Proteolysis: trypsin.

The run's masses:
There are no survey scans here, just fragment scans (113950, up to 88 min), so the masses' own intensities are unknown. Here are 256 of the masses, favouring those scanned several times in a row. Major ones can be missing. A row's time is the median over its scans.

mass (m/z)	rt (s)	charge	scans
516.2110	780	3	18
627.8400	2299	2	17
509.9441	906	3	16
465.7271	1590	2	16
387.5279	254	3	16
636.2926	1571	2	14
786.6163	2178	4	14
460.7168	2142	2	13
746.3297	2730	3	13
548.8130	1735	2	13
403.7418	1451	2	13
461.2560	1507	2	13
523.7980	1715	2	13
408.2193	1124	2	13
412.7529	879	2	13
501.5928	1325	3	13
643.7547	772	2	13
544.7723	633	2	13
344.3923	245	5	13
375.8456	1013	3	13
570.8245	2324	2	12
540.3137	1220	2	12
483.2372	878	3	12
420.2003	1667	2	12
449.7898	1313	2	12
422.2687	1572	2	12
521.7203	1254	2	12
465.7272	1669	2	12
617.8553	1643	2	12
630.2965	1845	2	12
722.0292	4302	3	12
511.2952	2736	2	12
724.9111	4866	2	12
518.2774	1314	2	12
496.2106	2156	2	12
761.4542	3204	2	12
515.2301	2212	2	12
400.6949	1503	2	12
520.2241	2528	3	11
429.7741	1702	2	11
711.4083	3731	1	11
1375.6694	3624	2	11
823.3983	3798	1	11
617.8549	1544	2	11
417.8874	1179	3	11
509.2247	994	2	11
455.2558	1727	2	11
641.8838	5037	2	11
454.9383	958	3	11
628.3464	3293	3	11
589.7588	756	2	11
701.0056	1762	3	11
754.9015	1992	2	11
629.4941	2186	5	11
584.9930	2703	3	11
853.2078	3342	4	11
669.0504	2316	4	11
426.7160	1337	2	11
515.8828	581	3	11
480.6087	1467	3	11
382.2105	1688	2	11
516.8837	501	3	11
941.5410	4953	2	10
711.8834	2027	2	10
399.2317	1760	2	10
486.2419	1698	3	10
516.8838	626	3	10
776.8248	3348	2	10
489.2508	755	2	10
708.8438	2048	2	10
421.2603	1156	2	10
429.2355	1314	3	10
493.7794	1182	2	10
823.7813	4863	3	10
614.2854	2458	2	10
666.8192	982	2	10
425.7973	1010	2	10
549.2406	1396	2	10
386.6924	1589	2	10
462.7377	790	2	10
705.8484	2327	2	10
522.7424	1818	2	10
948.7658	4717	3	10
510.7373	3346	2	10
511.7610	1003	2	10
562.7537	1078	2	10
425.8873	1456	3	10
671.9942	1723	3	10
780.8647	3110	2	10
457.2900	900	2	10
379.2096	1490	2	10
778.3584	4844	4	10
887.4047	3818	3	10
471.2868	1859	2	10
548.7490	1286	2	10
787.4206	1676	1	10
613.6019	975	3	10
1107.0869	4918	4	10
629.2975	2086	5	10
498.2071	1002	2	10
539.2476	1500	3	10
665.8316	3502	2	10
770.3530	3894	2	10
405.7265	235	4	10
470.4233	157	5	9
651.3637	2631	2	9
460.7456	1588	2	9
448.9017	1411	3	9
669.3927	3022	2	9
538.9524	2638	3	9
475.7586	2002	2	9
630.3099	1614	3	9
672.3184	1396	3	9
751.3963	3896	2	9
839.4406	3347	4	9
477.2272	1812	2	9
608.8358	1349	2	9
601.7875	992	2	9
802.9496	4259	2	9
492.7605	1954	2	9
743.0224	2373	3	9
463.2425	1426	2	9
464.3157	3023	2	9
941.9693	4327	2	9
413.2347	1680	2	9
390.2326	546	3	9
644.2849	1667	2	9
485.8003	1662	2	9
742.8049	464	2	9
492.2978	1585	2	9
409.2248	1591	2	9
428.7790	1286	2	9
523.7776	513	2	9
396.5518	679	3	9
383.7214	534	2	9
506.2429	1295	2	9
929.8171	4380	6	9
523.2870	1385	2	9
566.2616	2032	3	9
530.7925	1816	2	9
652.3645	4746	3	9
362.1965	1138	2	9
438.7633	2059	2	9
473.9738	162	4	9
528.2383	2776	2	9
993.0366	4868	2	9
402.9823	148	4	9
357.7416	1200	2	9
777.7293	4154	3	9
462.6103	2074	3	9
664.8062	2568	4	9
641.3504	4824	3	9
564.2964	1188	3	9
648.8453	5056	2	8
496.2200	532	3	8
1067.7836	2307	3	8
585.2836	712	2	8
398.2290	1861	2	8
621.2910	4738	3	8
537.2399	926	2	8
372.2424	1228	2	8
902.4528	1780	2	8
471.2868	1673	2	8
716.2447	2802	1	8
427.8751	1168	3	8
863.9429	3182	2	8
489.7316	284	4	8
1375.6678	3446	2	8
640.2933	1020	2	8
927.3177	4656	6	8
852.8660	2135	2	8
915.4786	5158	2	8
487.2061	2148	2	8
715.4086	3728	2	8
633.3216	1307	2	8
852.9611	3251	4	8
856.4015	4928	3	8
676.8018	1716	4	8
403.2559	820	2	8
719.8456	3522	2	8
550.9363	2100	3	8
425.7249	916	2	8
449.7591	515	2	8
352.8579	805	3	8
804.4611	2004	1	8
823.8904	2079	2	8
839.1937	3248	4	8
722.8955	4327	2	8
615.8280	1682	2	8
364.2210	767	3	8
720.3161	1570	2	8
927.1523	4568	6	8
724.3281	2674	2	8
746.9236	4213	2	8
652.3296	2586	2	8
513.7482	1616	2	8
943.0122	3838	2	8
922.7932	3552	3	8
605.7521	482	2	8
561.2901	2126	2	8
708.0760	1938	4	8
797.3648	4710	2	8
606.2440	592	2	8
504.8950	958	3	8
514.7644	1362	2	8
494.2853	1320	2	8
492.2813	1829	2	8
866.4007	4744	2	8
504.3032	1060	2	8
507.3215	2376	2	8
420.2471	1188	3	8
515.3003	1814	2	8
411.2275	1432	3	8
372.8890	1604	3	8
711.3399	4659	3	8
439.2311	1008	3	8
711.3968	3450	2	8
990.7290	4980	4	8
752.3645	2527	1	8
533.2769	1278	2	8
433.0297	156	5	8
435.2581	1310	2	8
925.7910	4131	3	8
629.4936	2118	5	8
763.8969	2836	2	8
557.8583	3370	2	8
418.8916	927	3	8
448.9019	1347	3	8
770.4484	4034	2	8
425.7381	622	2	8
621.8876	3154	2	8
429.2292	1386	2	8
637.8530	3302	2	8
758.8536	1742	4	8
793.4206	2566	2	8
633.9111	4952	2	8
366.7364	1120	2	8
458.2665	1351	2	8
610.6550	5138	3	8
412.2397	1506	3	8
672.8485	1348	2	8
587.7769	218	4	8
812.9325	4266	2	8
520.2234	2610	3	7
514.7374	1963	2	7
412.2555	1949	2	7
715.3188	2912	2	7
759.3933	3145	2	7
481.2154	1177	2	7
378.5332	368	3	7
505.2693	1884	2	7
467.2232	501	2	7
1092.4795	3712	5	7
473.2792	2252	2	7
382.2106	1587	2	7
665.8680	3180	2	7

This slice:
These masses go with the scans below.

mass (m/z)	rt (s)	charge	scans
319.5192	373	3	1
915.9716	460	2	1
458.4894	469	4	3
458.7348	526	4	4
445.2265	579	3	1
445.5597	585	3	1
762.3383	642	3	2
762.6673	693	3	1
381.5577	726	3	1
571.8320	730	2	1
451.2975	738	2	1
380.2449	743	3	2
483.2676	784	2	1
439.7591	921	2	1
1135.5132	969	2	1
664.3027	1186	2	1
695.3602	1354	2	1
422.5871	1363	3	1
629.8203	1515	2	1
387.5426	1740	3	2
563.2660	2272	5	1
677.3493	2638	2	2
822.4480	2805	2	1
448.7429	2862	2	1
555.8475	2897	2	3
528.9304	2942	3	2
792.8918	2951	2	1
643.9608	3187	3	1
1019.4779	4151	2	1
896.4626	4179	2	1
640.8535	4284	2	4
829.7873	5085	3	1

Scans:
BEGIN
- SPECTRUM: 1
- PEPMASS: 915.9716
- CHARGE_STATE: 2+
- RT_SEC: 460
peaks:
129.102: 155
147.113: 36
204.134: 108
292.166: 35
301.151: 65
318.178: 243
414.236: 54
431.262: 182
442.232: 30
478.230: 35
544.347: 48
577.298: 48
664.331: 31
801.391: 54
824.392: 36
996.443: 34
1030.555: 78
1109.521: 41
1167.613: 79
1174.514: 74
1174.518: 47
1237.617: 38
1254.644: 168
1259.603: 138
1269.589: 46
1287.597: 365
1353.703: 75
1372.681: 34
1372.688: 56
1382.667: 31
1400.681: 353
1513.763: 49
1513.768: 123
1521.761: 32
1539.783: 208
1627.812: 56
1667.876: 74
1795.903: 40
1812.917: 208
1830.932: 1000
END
Possible sequences:
1. YKGEVSHDGSNLIINGK (confidence 0.99)
Assigned peaks:
147.113	y1+
204.134	y2+
318.178	y3+
431.262	y4+
544.347	y5+
1030.555	y10+
1167.613	y11+
1254.644	y12+
1353.703	y13+
1539.783	y15+
1667.876	y16+
292.166	b2+
478.230	b4+
577.298	b5+
664.331	b6+
801.391	b7+
1174.514	b11+
1287.597	b12+
1400.681	b13+
1513.763	b14+
1627.812	b15+
129.102	y1-H2O+
301.151	y3-NH3+
414.236	y4-NH3+
1237.617	y12-NH3+
1521.761	y15-H2O+
1269.589	b12-H2O+
1382.667	b13-H2O+
1259.603	a12+
1372.688	a13+
1830.932	p+

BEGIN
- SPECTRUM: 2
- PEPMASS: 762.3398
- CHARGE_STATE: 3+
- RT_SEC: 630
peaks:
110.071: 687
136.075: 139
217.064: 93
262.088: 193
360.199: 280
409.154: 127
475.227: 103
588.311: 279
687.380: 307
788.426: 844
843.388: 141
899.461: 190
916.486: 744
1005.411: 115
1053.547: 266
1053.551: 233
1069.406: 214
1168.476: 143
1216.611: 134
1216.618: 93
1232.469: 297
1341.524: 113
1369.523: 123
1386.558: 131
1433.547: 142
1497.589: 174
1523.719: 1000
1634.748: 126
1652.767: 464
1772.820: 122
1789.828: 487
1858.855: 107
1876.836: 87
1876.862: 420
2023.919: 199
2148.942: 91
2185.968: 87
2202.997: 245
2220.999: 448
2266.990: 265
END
Possible sequences:
1. M(+15.99)NFSHGSYEYHQTVLDNAR (confidence 0.99)
Assigned peaks:
360.199	y3+
475.227	y4+
588.311	y5+
687.380	y6+
788.426	y7+
916.486	y8+
1053.547	y9+
1216.611	y10+
1652.767	y14+
1789.828	y15+
1876.862	y16+
2023.919	y17+
262.088	b2+
409.154	b3+
1069.406	b9+
1232.469	b10+
1369.523	b11+
1497.589	b12+
899.461	y8-NH3+
1634.748	y14-H2O+
1858.855	y16-H2O+
1005.411	b9-CH4SO+
1168.476	b10-CH4SO+
110.071	H immonium
136.075	Y immonium

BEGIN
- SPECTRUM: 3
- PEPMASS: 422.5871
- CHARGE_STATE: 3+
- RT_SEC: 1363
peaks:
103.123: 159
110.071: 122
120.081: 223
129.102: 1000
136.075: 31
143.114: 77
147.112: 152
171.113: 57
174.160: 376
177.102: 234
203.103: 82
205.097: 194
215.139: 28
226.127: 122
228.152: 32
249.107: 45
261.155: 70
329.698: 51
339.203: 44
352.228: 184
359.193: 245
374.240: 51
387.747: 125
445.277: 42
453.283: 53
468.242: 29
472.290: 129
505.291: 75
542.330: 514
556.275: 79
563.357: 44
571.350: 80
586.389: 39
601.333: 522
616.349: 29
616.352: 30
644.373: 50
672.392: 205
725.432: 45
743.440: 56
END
Possible sequences:
1. KLELHNRLNK selected as M+1 (confidence 0.55)
Assigned peaks:
147.112	y1+
261.155	y2+
374.240	y3+
644.373	y5+
129.102	y1-H2O+
110.071	H immonium

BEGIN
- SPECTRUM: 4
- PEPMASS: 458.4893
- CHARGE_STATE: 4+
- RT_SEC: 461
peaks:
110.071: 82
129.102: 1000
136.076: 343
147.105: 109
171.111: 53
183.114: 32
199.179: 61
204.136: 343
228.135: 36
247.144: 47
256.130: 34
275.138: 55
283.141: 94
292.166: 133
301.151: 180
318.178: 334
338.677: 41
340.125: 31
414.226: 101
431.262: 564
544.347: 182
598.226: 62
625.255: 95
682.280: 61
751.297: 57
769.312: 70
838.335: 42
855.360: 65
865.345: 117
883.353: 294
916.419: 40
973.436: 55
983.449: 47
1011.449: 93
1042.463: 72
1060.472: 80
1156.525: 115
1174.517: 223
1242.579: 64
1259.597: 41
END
The same neutral mass as scan 1, at another charge and at about the same time. Shared peaks include that scan's b2+, b11+, y2+, y3+, y4+ and y5+.
Possible sequences:
1. YKGEVSHDGSNLIINGK (confidence 0.98)
Assigned peaks:
204.136	y2+
318.178	y3+
431.262	y4+
544.347	y5+
292.166	b2+
916.419	b8+
973.436	b9+
1060.472	b10+
1174.517	b11+
129.102	y1-H2O+
301.151	y3-NH3+
275.138	b2-NH3+
1042.463	b10-H2O+
228.135	internal-NL
340.125	internal-SHD
110.071	H immonium
136.076	Y immonium

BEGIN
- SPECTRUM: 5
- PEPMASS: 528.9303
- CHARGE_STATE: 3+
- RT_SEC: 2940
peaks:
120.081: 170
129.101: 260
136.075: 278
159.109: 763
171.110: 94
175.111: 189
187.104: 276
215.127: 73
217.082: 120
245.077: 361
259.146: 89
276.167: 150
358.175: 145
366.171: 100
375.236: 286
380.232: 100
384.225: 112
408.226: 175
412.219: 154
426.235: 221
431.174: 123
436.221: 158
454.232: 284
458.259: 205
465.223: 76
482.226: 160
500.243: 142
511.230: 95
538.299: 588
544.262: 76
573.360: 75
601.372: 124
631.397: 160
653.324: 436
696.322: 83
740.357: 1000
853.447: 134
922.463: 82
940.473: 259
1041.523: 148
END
Possible sequences:
1. SVDELTSLSDYVTR (confidence 0.99)
Assigned peaks:
276.167	y2+
375.236	y3+
538.299	y4+
653.324	y5+
740.357	y6+
853.447	y7+
940.473	y8+
1041.523	y9+
431.174	b4+
544.262	b5+
922.463	y8-H2O+
217.082	internal-DE-CO
245.077	internal-DE
136.075	Y immonium

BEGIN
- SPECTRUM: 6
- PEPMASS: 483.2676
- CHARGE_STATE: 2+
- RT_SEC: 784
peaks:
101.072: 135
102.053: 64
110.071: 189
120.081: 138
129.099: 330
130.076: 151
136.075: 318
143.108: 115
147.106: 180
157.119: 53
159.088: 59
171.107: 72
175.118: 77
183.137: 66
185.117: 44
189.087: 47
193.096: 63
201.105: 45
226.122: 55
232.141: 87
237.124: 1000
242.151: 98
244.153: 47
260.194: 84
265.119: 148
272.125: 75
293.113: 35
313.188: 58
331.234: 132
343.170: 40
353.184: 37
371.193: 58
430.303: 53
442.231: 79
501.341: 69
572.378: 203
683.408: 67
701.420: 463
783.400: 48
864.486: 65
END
Possible sequences:
1. TYEAAVALK (confidence 0.99)
Assigned peaks:
260.194	y2+
331.234	y3+
430.303	y4+
501.341	y5+
572.378	y6+
701.420	y7+
864.486	y8+
265.119	b2+
683.408	y7-H2O+
237.124	a2+
242.151	internal-AAV
272.125	internal-EAA
293.113	internal-YE
313.188	internal-AAVA
371.193	internal-EAAV
136.075	Y immonium

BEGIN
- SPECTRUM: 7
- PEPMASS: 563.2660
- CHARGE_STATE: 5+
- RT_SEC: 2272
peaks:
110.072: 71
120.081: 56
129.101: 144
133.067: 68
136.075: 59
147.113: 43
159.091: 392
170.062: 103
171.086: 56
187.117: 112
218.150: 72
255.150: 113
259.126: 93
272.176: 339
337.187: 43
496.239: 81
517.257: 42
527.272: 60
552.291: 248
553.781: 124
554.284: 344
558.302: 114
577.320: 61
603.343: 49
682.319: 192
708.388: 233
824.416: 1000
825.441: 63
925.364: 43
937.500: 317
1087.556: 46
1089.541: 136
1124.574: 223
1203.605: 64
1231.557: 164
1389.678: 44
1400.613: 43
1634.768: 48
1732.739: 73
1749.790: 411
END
Possible sequences:
1. RPSVHFTPSHGWMNDPNGLWYDAK (confidence 0.90)
Assigned peaks:
147.113	y1+
218.150	y2+
496.239	y4+
682.319	y5+
577.320	b5+
825.441	b7+
1203.605	b11+
1389.678	b12+
1634.768	b14+
1749.790	b15+
129.101	y1-H2O+
1231.557	b21-H2O++
110.072	H immonium
120.081	F immonium
136.075	Y immonium
159.091	W immonium

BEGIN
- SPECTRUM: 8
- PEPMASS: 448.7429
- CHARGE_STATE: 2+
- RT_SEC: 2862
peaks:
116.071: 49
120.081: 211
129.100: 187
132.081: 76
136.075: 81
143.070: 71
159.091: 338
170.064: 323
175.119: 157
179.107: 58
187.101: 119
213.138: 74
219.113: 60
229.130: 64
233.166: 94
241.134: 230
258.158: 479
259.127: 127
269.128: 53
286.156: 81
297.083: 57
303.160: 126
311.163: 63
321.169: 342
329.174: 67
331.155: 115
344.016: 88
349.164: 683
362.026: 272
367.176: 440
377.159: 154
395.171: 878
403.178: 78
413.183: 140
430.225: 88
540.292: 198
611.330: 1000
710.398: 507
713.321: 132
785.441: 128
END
Possible sequences:
1. WVAFFAR (confidence 0.98)
Assigned peaks:
175.119	y1+
540.292	y4+
611.330	y5+
710.398	y6+
286.156	b2+
229.130	y2-NH3+
258.158	a2+
120.081	F immonium
159.091	W immonium

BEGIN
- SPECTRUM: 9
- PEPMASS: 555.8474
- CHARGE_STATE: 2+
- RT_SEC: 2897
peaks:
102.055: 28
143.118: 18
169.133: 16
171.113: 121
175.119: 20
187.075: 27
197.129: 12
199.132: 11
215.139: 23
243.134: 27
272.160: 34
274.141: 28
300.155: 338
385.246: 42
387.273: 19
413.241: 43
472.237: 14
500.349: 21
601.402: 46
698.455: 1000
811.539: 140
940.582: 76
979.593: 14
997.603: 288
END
Possible sequences:
1. IGELPTLIVR (confidence 0.99)
Assigned peaks:
175.119	y1+
387.273	y3+
601.402	y5+
698.455	y6+
811.539	y7+
940.582	y8+
997.603	y9+
171.113	b2+
300.155	b3+
413.241	b4+
979.593	y9-H2O+
143.118	a2+
272.160	a3+
385.246	a4+
197.129	internal-TL-H2O
215.139	internal-TL
243.134	internal-EL
102.055	E immonium

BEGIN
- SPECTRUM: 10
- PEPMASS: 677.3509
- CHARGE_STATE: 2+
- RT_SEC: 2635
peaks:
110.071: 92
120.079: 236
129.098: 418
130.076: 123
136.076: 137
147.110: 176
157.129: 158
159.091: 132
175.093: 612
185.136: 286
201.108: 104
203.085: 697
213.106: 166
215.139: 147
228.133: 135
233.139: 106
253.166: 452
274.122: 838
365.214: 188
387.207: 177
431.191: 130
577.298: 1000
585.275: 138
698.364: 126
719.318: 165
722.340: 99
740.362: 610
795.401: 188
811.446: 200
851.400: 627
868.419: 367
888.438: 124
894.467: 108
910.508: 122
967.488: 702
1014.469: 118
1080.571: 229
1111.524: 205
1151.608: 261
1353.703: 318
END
Possible sequences:
1. AMALVQYPDFAK (confidence 0.99)
Assigned peaks:
147.110	y1+
365.214	y3+
577.298	y5+
740.362	y6+
868.419	y7+
967.488	y8+
1080.571	y9+
1151.608	y10+
203.085	b2+
274.122	b3+
387.207	b4+
851.400	y7-NH3+
175.093	a2+
228.133	internal-VQ
431.191	internal-PDFA
120.079	F immonium
136.076	Y immonium

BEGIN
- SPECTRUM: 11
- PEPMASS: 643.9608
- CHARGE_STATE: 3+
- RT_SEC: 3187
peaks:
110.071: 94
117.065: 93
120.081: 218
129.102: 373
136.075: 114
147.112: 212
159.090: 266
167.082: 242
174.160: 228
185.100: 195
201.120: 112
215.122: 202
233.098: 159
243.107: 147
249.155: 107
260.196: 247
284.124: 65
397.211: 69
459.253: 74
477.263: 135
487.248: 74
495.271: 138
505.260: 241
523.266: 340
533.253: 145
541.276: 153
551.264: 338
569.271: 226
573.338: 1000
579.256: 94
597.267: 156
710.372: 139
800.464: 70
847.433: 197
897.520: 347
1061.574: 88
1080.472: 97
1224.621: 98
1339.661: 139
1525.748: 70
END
Possible sequences:
1. EMGSWDYTLHSFTDIK (confidence 0.99)
Assigned peaks:
147.112	y1+
260.196	y2+
710.372	y6+
847.433	y7+
1061.574	y9+
1224.621	y10+
1339.661	y11+
1525.748	y12+
129.102	y1-H2O+
459.253	y4-NH3+
233.098	a2+
110.071	H immonium
120.081	F immonium
136.075	Y immonium
159.090	W immonium

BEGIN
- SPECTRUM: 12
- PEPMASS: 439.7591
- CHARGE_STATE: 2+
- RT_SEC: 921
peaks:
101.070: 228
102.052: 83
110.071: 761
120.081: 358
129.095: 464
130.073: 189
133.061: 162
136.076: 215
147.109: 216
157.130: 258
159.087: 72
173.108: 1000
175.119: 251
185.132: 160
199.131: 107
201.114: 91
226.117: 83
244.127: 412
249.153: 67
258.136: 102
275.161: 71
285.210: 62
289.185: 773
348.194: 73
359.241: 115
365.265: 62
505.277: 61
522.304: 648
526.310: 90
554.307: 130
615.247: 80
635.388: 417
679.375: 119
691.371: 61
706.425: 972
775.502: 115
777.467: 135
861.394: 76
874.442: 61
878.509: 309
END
Possible sequences:
1. TAAIYLAR (confidence 0.99)
Assigned peaks:
175.119	y1+
359.241	y3+
522.304	y4+
635.388	y5+
706.425	y6+
777.467	y7+
244.127	b3+
505.277	y4-NH3+
226.117	b3-H2O+
878.509	p+
348.194	internal-AIY
136.076	Y immonium

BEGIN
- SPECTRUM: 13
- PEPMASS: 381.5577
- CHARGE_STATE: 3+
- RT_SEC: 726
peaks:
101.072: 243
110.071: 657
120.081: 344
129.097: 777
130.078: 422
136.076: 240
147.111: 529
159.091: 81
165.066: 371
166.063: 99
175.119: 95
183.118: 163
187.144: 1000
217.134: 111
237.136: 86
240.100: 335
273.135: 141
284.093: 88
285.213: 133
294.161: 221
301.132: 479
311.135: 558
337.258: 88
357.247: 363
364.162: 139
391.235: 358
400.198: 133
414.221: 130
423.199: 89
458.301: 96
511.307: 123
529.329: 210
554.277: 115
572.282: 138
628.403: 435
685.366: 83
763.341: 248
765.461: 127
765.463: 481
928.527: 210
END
Possible sequences:
1. TIYHVATPLK (confidence 0.99)
Assigned peaks:
147.111	y1+
357.247	y3+
458.301	y4+
529.329	y5+
628.403	y6+
765.461	y7+
928.527	y8+
685.366	b6+
187.144	a2+
400.198	internal-YHV
110.071	H immonium
136.076	Y immonium

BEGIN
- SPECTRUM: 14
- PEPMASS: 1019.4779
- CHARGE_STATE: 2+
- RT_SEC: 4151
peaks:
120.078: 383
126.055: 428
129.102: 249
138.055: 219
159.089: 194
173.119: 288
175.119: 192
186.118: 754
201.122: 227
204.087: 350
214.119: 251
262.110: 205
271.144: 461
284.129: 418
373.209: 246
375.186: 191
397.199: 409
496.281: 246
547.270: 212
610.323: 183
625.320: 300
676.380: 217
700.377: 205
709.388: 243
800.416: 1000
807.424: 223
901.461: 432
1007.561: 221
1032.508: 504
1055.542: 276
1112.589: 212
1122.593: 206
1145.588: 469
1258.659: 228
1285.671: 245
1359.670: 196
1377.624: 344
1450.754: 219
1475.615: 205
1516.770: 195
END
Possible sequences:
1. EEGYDWLIMTPGVGLDDK (confidence 0.90)
Assigned peaks:
547.270	y5+
800.416	y8+
901.461	y9+
1032.508	y10+
1145.588	y11+
1258.659	y12+
129.102	y1-H2O+
214.119	internal-GVG
159.089	W immonium

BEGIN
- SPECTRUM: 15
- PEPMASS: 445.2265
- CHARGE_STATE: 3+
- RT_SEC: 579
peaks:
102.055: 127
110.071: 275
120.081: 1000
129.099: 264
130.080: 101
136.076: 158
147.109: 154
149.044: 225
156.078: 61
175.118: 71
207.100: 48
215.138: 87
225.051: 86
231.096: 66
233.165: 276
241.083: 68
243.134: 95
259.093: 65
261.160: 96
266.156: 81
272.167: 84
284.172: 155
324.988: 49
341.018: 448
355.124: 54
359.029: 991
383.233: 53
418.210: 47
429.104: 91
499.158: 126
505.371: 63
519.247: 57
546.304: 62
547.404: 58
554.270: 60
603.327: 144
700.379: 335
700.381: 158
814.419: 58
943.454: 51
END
Possible sequences:
1. FLEENPGYVHK selected as M+1 (confidence 0.99)
Assigned peaks:
284.172	y2+
546.304	y4+
603.327	y5+
700.379	y6+
814.419	y7+
943.454	y8+
261.160	b2+
519.247	b4+
233.165	a2+
215.138	internal-LE-CO
231.096	internal-EE-CO
241.083	internal-EE-H2O
243.134	internal-LE
259.093	internal-EE
554.270	internal-PGYVH
102.055	E immonium
110.071	H immonium
120.081	F immonium
136.076	Y immonium

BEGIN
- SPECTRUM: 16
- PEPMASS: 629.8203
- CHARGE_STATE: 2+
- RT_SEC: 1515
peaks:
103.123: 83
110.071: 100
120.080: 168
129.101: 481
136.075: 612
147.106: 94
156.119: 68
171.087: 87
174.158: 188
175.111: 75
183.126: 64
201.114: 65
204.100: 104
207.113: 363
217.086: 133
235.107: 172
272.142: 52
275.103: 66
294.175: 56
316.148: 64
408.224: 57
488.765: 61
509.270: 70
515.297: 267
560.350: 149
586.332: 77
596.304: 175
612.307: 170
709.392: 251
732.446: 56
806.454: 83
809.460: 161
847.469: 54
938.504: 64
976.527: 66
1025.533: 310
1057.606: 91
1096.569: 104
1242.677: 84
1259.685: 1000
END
Possible sequences:
1. YASEVLSTNFK (confidence 0.95)
Assigned peaks:
408.224	y3+
509.270	y4+
596.304	y5+
709.392	y6+
235.107	b2+
129.101	y1-H2O+
207.113	a2+
316.148	internal-SEV
120.080	F immonium
136.075	Y immonium

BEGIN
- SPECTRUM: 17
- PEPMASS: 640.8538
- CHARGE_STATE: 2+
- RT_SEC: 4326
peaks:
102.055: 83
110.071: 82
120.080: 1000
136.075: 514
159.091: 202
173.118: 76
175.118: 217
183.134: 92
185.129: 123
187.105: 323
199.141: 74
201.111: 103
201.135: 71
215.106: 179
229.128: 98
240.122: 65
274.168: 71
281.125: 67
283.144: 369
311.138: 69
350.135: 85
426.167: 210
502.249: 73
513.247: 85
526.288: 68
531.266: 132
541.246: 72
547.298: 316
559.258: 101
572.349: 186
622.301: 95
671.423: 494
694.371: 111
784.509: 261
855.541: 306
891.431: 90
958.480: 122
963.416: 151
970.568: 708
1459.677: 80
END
Possible sequences:
1. FYDAIVNALVR (confidence 0.99)
Assigned peaks:
175.118	y1+
572.349	y5+
671.423	y6+
784.509	y7+
855.541	y8+
970.568	y9+
311.138	b2+
426.167	b3+
283.144	a2+
185.129	internal-AI
350.135	internal-YDA
120.080	F immonium
136.075	Y immonium

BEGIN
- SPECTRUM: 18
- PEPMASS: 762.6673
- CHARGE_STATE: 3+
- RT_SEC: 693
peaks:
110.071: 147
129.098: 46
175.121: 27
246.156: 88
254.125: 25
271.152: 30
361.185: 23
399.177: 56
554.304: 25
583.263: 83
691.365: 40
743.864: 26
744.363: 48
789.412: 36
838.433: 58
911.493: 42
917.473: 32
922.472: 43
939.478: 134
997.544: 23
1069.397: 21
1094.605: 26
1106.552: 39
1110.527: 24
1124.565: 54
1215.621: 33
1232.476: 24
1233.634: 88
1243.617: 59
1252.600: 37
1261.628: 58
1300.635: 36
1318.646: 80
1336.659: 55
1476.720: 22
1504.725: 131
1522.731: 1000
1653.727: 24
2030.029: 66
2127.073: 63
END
Against scan 2, this peptide measures about 0.98 Da heavier. Shared peaks include that scan's b9+ and b10+. Moved by the same mass: that scan's y3+ to 361.185, y7+ to 789.412, y8+ to 917.473, y14+ to 1653.727.
Possible sequences:
1. M(+15.99)NFSHGSYEYHQTVLDN(+0.98)AR (confidence 0.90)
Assigned peaks:
175.121	y1+
246.156	y2+
361.185	y3+
789.412	y7+
917.473	y8+
1653.727	y14+
1069.397	b9+
1232.476	b10+
110.071	H immonium

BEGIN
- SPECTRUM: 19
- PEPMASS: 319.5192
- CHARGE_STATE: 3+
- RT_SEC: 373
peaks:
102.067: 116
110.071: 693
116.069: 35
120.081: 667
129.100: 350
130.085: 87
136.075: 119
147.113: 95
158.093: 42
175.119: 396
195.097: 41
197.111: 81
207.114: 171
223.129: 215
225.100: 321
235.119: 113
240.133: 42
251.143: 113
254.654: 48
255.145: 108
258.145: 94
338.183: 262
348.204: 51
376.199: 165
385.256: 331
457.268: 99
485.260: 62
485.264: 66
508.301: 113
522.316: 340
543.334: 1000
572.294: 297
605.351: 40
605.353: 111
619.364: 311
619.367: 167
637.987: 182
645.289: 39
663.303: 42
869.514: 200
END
Possible sequences:
1. SHIPHIPR (confidence 0.99)
Assigned peaks:
175.119	y1+
385.256	y3+
522.316	y4+
619.367	y5+
869.514	y7+
225.100	b2+
338.183	b3+
572.294	b5+
158.093	y1-NH3+
255.145	y2-NH3+
235.119	internal-PH
348.204	internal-HIP
485.264	internal-HIPH
110.071	H immonium

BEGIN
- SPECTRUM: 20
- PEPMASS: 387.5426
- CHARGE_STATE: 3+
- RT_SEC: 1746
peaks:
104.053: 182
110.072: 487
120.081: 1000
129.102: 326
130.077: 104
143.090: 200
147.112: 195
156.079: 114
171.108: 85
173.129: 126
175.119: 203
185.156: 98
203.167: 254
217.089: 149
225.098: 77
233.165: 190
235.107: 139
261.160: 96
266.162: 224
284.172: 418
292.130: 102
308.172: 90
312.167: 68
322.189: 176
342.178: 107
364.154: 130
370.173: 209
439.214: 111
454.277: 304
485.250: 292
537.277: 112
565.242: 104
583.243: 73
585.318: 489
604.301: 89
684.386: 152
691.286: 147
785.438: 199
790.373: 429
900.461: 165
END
Possible sequences:
1. IFDTVMGIHK (confidence 0.99)
Assigned peaks:
147.112	y1+
284.172	y2+
454.277	y4+
585.318	y5+
684.386	y6+
785.438	y7+
900.461	y8+
261.160	b2+
129.102	y1-H2O+
266.162	y2-H2O+
233.165	a2+
308.172	internal-GIH
439.214	internal-MGIH
104.053	M immonium
110.072	H immonium
120.081	F immonium

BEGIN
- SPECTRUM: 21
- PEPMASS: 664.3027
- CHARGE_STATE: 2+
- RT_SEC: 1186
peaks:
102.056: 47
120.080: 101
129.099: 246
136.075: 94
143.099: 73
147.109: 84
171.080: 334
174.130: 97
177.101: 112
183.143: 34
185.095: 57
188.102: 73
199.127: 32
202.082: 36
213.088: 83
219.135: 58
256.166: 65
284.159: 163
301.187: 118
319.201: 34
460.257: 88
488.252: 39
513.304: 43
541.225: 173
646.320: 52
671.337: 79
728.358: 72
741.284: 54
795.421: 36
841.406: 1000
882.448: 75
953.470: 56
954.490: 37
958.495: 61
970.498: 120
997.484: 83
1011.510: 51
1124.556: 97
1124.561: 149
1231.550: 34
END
Possible sequences:
1. NSEDSTDFLTAK (confidence 0.90)
Assigned peaks:
319.201	y3+
795.421	y7+
882.448	y8+
997.484	y9+
202.082	b2+
301.187	y3-H2O+
102.056	E immonium
120.080	F immonium

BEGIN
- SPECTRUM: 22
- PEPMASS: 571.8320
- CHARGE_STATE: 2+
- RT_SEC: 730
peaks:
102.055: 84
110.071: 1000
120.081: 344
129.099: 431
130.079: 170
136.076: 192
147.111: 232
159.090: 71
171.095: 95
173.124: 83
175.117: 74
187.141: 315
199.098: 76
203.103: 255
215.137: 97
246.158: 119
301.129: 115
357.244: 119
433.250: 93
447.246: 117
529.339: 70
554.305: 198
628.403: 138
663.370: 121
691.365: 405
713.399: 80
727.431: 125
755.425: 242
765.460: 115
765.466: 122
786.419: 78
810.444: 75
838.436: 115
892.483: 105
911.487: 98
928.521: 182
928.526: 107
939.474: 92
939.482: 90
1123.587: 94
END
The same neutral mass as scan 13, in a different charge state and at about the same time. Shared peaks include scan 13's y1+, y3+, y5+, y6+, y7+ and y8+.
Possible sequences:
1. TIYHVATPLK (confidence 0.99)
Assigned peaks:
147.111	y1+
357.244	y3+
529.339	y5+
628.403	y6+
765.460	y7+
928.526	y8+
215.137	b2+
786.419	b7+
911.487	y8-NH3+
187.141	a2+
110.071	H immonium
136.076	Y immonium

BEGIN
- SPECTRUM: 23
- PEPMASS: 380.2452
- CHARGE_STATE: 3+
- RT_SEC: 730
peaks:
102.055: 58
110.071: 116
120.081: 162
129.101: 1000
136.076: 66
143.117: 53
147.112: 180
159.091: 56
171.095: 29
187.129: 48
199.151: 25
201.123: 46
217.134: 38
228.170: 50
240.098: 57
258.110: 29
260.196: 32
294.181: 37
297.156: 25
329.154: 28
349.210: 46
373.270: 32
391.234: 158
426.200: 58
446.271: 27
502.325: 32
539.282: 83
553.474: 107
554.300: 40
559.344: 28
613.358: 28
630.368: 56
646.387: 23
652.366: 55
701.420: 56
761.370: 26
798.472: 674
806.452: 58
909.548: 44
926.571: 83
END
Possible sequences:
1. IVKPAQELLK (confidence 0.99)
Assigned peaks:
147.112	y1+
260.196	y2+
502.325	y4+
701.420	y6+
798.472	y7+
926.571	y8+
129.101	y1-H2O+
613.358	y5-NH3+
391.234	y7-NH3++
909.548	y8-NH3+
297.156	internal-PAQ
426.200	internal-PAQE
539.282	internal-PAQEL
652.366	internal-PAQELL
102.055	E immonium

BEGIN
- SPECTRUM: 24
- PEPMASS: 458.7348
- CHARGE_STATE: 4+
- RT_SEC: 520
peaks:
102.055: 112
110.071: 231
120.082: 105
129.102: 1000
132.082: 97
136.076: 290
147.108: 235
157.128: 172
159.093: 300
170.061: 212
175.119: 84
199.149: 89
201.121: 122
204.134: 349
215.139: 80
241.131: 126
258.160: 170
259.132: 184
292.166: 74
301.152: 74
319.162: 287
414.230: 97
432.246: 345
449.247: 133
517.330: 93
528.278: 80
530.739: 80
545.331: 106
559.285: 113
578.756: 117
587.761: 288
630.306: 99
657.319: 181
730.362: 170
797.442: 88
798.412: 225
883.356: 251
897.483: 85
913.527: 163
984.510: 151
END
Against scan 1, this peptide measures about 0.98 Da heavier. The peaks in common include that scan's b2+ and y2+. Shifted by that mass: scan 1's y3+ to 319.162, y4+ to 432.246, y5+ to 545.331.
Possible sequences:
1. YKGEVSHDGSNLIIN(+0.98)GK (confidence 0.90)
Assigned peaks:
204.134	y2+
319.162	y3+
432.246	y4+
545.331	y5+
292.166	b2+
530.739	b10++
587.761	b11++
129.102	y1-H2O+
301.152	y3-H2O+
559.285	b5-H2O+
578.756	b11-H2O++
102.055	E immonium
110.071	H immonium
136.076	Y immonium

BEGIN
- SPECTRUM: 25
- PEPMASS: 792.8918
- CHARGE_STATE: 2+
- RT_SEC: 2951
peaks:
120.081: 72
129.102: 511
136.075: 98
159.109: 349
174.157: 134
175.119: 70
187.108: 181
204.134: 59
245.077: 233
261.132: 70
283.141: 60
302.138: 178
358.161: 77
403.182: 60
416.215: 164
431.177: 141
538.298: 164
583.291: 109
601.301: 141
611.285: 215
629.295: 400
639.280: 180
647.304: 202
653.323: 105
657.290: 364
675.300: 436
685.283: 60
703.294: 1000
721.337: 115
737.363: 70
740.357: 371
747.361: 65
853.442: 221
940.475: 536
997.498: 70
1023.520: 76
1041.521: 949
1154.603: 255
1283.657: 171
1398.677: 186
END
The same neutral mass as scan 5, in a different charge state and at about the same time. Shared peaks include scan 5's b4+, y4+, y5+, y6+, y7+, y8+ and y9+.
Possible sequences:
1. SVDELTSLSDYVTR (confidence 0.99)
Assigned peaks:
175.119	y1+
538.298	y4+
653.323	y5+
740.357	y6+
853.442	y7+
940.475	y8+
1041.521	y9+
1154.603	y10+
1283.657	y11+
1398.677	y12+
187.108	b2+
302.138	b3+
431.177	b4+
1023.520	y9-H2O+
403.182	a4+
245.077	internal-DE
358.161	internal-DEL
136.075	Y immonium

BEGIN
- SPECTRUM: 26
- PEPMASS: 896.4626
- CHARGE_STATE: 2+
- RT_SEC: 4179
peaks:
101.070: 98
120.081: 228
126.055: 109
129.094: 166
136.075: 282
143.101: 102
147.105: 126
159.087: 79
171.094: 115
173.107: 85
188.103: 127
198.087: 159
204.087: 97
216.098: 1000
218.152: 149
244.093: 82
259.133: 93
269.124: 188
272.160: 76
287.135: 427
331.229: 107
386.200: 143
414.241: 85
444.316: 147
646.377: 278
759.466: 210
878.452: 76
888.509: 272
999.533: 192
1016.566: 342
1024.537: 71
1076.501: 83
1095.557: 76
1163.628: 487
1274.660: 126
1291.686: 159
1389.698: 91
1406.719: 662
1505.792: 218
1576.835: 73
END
Possible sequences:
1. NTAVDQFQELSDLLAK (confidence 0.99)
Assigned peaks:
218.152	y2+
331.229	y3+
444.316	y4+
646.377	y6+
759.466	y7+
888.509	y8+
1016.566	y9+
1163.628	y10+
1291.686	y11+
1406.719	y12+
1505.792	y13+
1576.835	y14+
216.098	b2+
287.135	b3+
386.200	b4+
999.533	y9-NH3+
1274.660	y11-NH3+
1389.698	y12-NH3+
198.087	b2-H2O+
269.124	b3-H2O+
188.103	a2+
244.093	internal-DQ
272.160	internal-TAV
101.070	Q immonium
120.081	F immonium

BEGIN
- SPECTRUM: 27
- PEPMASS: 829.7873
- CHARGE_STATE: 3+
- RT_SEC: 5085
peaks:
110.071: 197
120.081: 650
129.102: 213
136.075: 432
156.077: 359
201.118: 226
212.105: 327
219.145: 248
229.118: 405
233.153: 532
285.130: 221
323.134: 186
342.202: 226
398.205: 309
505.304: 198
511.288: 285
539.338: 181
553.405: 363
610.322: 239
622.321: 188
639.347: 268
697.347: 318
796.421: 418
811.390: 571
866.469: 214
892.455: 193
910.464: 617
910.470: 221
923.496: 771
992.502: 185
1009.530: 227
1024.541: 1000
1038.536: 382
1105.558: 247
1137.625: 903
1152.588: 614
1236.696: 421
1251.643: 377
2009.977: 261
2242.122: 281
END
Possible sequences:
1. IDIPNGSVLENVVITGNLQILEH (confidence 0.99)
Assigned peaks:
156.077	y1+
398.205	y3+
511.288	y4+
639.347	y5+
866.469	y7+
923.496	y8+
1024.541	y9+
1137.625	y10+
1236.696	y11+
229.118	b2+
342.202	b3+
610.322	b6+
697.347	b7+
796.421	b8+
1038.536	b10+
1152.588	b11+
1251.643	b12+
622.321	y5-NH3+
110.071	H immonium

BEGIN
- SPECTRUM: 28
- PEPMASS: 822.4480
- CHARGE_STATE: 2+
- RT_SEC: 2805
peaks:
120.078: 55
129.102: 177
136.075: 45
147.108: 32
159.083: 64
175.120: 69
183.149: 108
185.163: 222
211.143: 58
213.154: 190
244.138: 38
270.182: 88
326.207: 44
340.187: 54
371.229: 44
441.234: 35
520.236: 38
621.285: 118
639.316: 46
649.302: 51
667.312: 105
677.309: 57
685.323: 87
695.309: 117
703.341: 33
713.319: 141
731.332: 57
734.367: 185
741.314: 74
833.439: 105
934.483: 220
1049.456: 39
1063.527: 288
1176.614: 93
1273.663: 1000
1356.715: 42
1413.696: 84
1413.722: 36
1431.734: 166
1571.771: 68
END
Possible sequences:
1. VLGTPIETVITTEDR (confidence 0.99)
Assigned peaks:
175.120	y1+
520.236	y4+
621.285	y5+
734.367	y6+
833.439	y7+
934.483	y8+
1063.527	y9+
1176.614	y10+
1273.663	y11+
1431.734	y13+
270.182	b3+
371.229	b4+
1413.722	y13-H2O+
185.163	a2+
183.149	internal-PI-CO
211.143	internal-PI
340.187	internal-PIE
441.234	internal-TPIE

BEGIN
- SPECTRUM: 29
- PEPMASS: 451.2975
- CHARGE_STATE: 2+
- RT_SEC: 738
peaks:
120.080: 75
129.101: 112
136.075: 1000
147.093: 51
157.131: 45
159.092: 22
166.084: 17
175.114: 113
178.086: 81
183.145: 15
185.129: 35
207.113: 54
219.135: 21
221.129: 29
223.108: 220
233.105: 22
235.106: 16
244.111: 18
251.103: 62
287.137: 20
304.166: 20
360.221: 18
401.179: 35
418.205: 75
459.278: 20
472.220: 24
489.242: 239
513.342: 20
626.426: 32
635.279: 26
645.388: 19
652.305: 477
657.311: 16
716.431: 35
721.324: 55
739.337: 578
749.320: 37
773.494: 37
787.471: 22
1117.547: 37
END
Possible sequences:
1. KFLGPIVK (confidence 0.90)
Assigned peaks:
513.342	y5+
626.426	y6+
773.494	y7+
129.101	y1-H2O+
120.080	F immonium

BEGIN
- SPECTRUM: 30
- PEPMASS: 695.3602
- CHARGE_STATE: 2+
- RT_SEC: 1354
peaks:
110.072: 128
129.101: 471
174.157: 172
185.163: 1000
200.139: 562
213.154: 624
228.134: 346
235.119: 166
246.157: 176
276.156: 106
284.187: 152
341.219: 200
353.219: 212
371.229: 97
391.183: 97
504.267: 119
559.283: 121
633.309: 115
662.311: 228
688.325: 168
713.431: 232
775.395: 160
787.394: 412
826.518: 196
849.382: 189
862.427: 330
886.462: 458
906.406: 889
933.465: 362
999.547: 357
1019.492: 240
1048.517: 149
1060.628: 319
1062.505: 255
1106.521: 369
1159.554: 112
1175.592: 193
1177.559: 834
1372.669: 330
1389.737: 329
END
Possible sequences:
1. VIASIGSEELDEK (confidence 0.99)
Assigned peaks:
276.156	y2+
391.183	y3+
504.267	y4+
633.309	y5+
849.382	y7+
906.406	y8+
1019.492	y9+
1106.521	y10+
1177.559	y11+
371.229	b4+
129.101	y1-H2O+
1159.554	y11-H2O+
353.219	b4-H2O+
185.163	a2+
Probably co-isolated: QSLEASLAETEGR [z=2] - y6+ 662.311, y7+ 775.395, y8+ 862.427, y9+ 933.465, y10+ 1062.505, y11+ 1175.592

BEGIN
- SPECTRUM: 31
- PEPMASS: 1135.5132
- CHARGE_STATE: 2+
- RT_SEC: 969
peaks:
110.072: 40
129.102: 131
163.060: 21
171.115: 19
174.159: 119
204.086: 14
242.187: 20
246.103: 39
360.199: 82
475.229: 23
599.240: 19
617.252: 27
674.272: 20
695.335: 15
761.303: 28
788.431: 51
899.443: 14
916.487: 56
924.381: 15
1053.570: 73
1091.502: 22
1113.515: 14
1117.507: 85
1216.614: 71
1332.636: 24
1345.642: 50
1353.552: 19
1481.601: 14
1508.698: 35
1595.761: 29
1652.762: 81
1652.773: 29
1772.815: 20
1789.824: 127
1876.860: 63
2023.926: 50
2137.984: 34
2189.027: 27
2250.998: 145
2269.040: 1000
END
Possible sequences:
1. MNFSHGSYEYHQTVLDNAR selected as M+1 (confidence 0.99)
Assigned peaks:
360.199	y3+
475.229	y4+
788.431	y7+
916.487	y8+
1216.614	y10+
1345.642	y11+
1508.698	y12+
1595.761	y13+
1652.762	y14+
1789.824	y15+
1876.860	y16+
2023.926	y17+
2137.984	y18+
617.252	b5+
674.272	b6+
761.303	b7+
924.381	b8+
1353.552	b11+
1481.601	b12+
899.443	y8-NH3+
1772.815	y15-NH3+
599.240	b5-H2O+
110.072	H immonium

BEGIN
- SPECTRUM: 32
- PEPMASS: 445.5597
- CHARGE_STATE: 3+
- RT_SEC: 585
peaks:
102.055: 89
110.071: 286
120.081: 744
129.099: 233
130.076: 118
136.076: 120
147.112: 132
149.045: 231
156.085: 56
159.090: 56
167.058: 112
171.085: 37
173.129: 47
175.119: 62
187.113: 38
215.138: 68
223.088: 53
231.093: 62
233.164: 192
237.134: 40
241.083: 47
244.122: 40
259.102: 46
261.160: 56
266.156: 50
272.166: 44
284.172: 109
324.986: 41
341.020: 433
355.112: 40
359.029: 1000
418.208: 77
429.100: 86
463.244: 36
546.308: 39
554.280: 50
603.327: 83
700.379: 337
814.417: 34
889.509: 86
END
Possible sequences:
1. FLEENPGYVHK selected as M+2 (confidence 0.99)
Assigned peaks:
147.112	y1+
284.172	y2+
546.308	y4+
603.327	y5+
700.379	y6+
814.417	y7+
261.160	b2+
233.164	a2+
102.055	E immonium
110.071	H immonium
120.081	F immonium
136.076	Y immonium

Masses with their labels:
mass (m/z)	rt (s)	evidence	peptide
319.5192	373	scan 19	SHIPHIPR
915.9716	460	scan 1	YKGEVSHDGSNLIINGK
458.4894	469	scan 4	YKGEVSHDGSNLIINGK
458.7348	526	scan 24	YKGEVSHDGSNLIIN(+0.98)GK
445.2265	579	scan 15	FLEENPGYVHK selected as M+1
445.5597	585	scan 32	FLEENPGYVHK selected as M+2
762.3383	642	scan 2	M(+15.99)NFSHGSYEYHQTVLDNAR
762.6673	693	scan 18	M(+15.99)NFSHGSYEYHQTVLDN(+0.98)AR
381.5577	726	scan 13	TIYHVATPLK
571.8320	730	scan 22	TIYHVATPLK
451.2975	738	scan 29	KFLGPIVK
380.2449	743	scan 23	IVKPAQELLK
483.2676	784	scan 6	TYEAAVALK
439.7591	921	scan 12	TAAIYLAR
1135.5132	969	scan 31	MNFSHGSYEYHQTVLDNAR selected as M+1
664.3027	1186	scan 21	NSEDSTDFLTAK
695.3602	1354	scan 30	VIASIGSEELDEK
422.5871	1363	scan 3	KLELHNRLNK selected as M+1 (uncertain)
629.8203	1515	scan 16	YASEVLSTNFK
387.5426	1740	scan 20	IFDTVMGIHK
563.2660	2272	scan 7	RPSVHFTPSHGWMNDPNGLWYDAK
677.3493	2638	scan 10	AMALVQYPDFAK
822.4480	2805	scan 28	VLGTPIETVITTEDR
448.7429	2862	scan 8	WVAFFAR
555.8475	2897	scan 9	IGELPTLIVR
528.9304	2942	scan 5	SVDELTSLSDYVTR
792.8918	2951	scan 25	SVDELTSLSDYVTR
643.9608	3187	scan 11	EMGSWDYTLHSFTDIK
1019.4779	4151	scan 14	EEGYDWLIMTPGVGLDDK
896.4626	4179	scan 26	NTAVDQFQELSDLLAK
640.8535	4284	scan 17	FYDAIVNALVR
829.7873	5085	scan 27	IDIPNGSVLENVVITGNLQILEH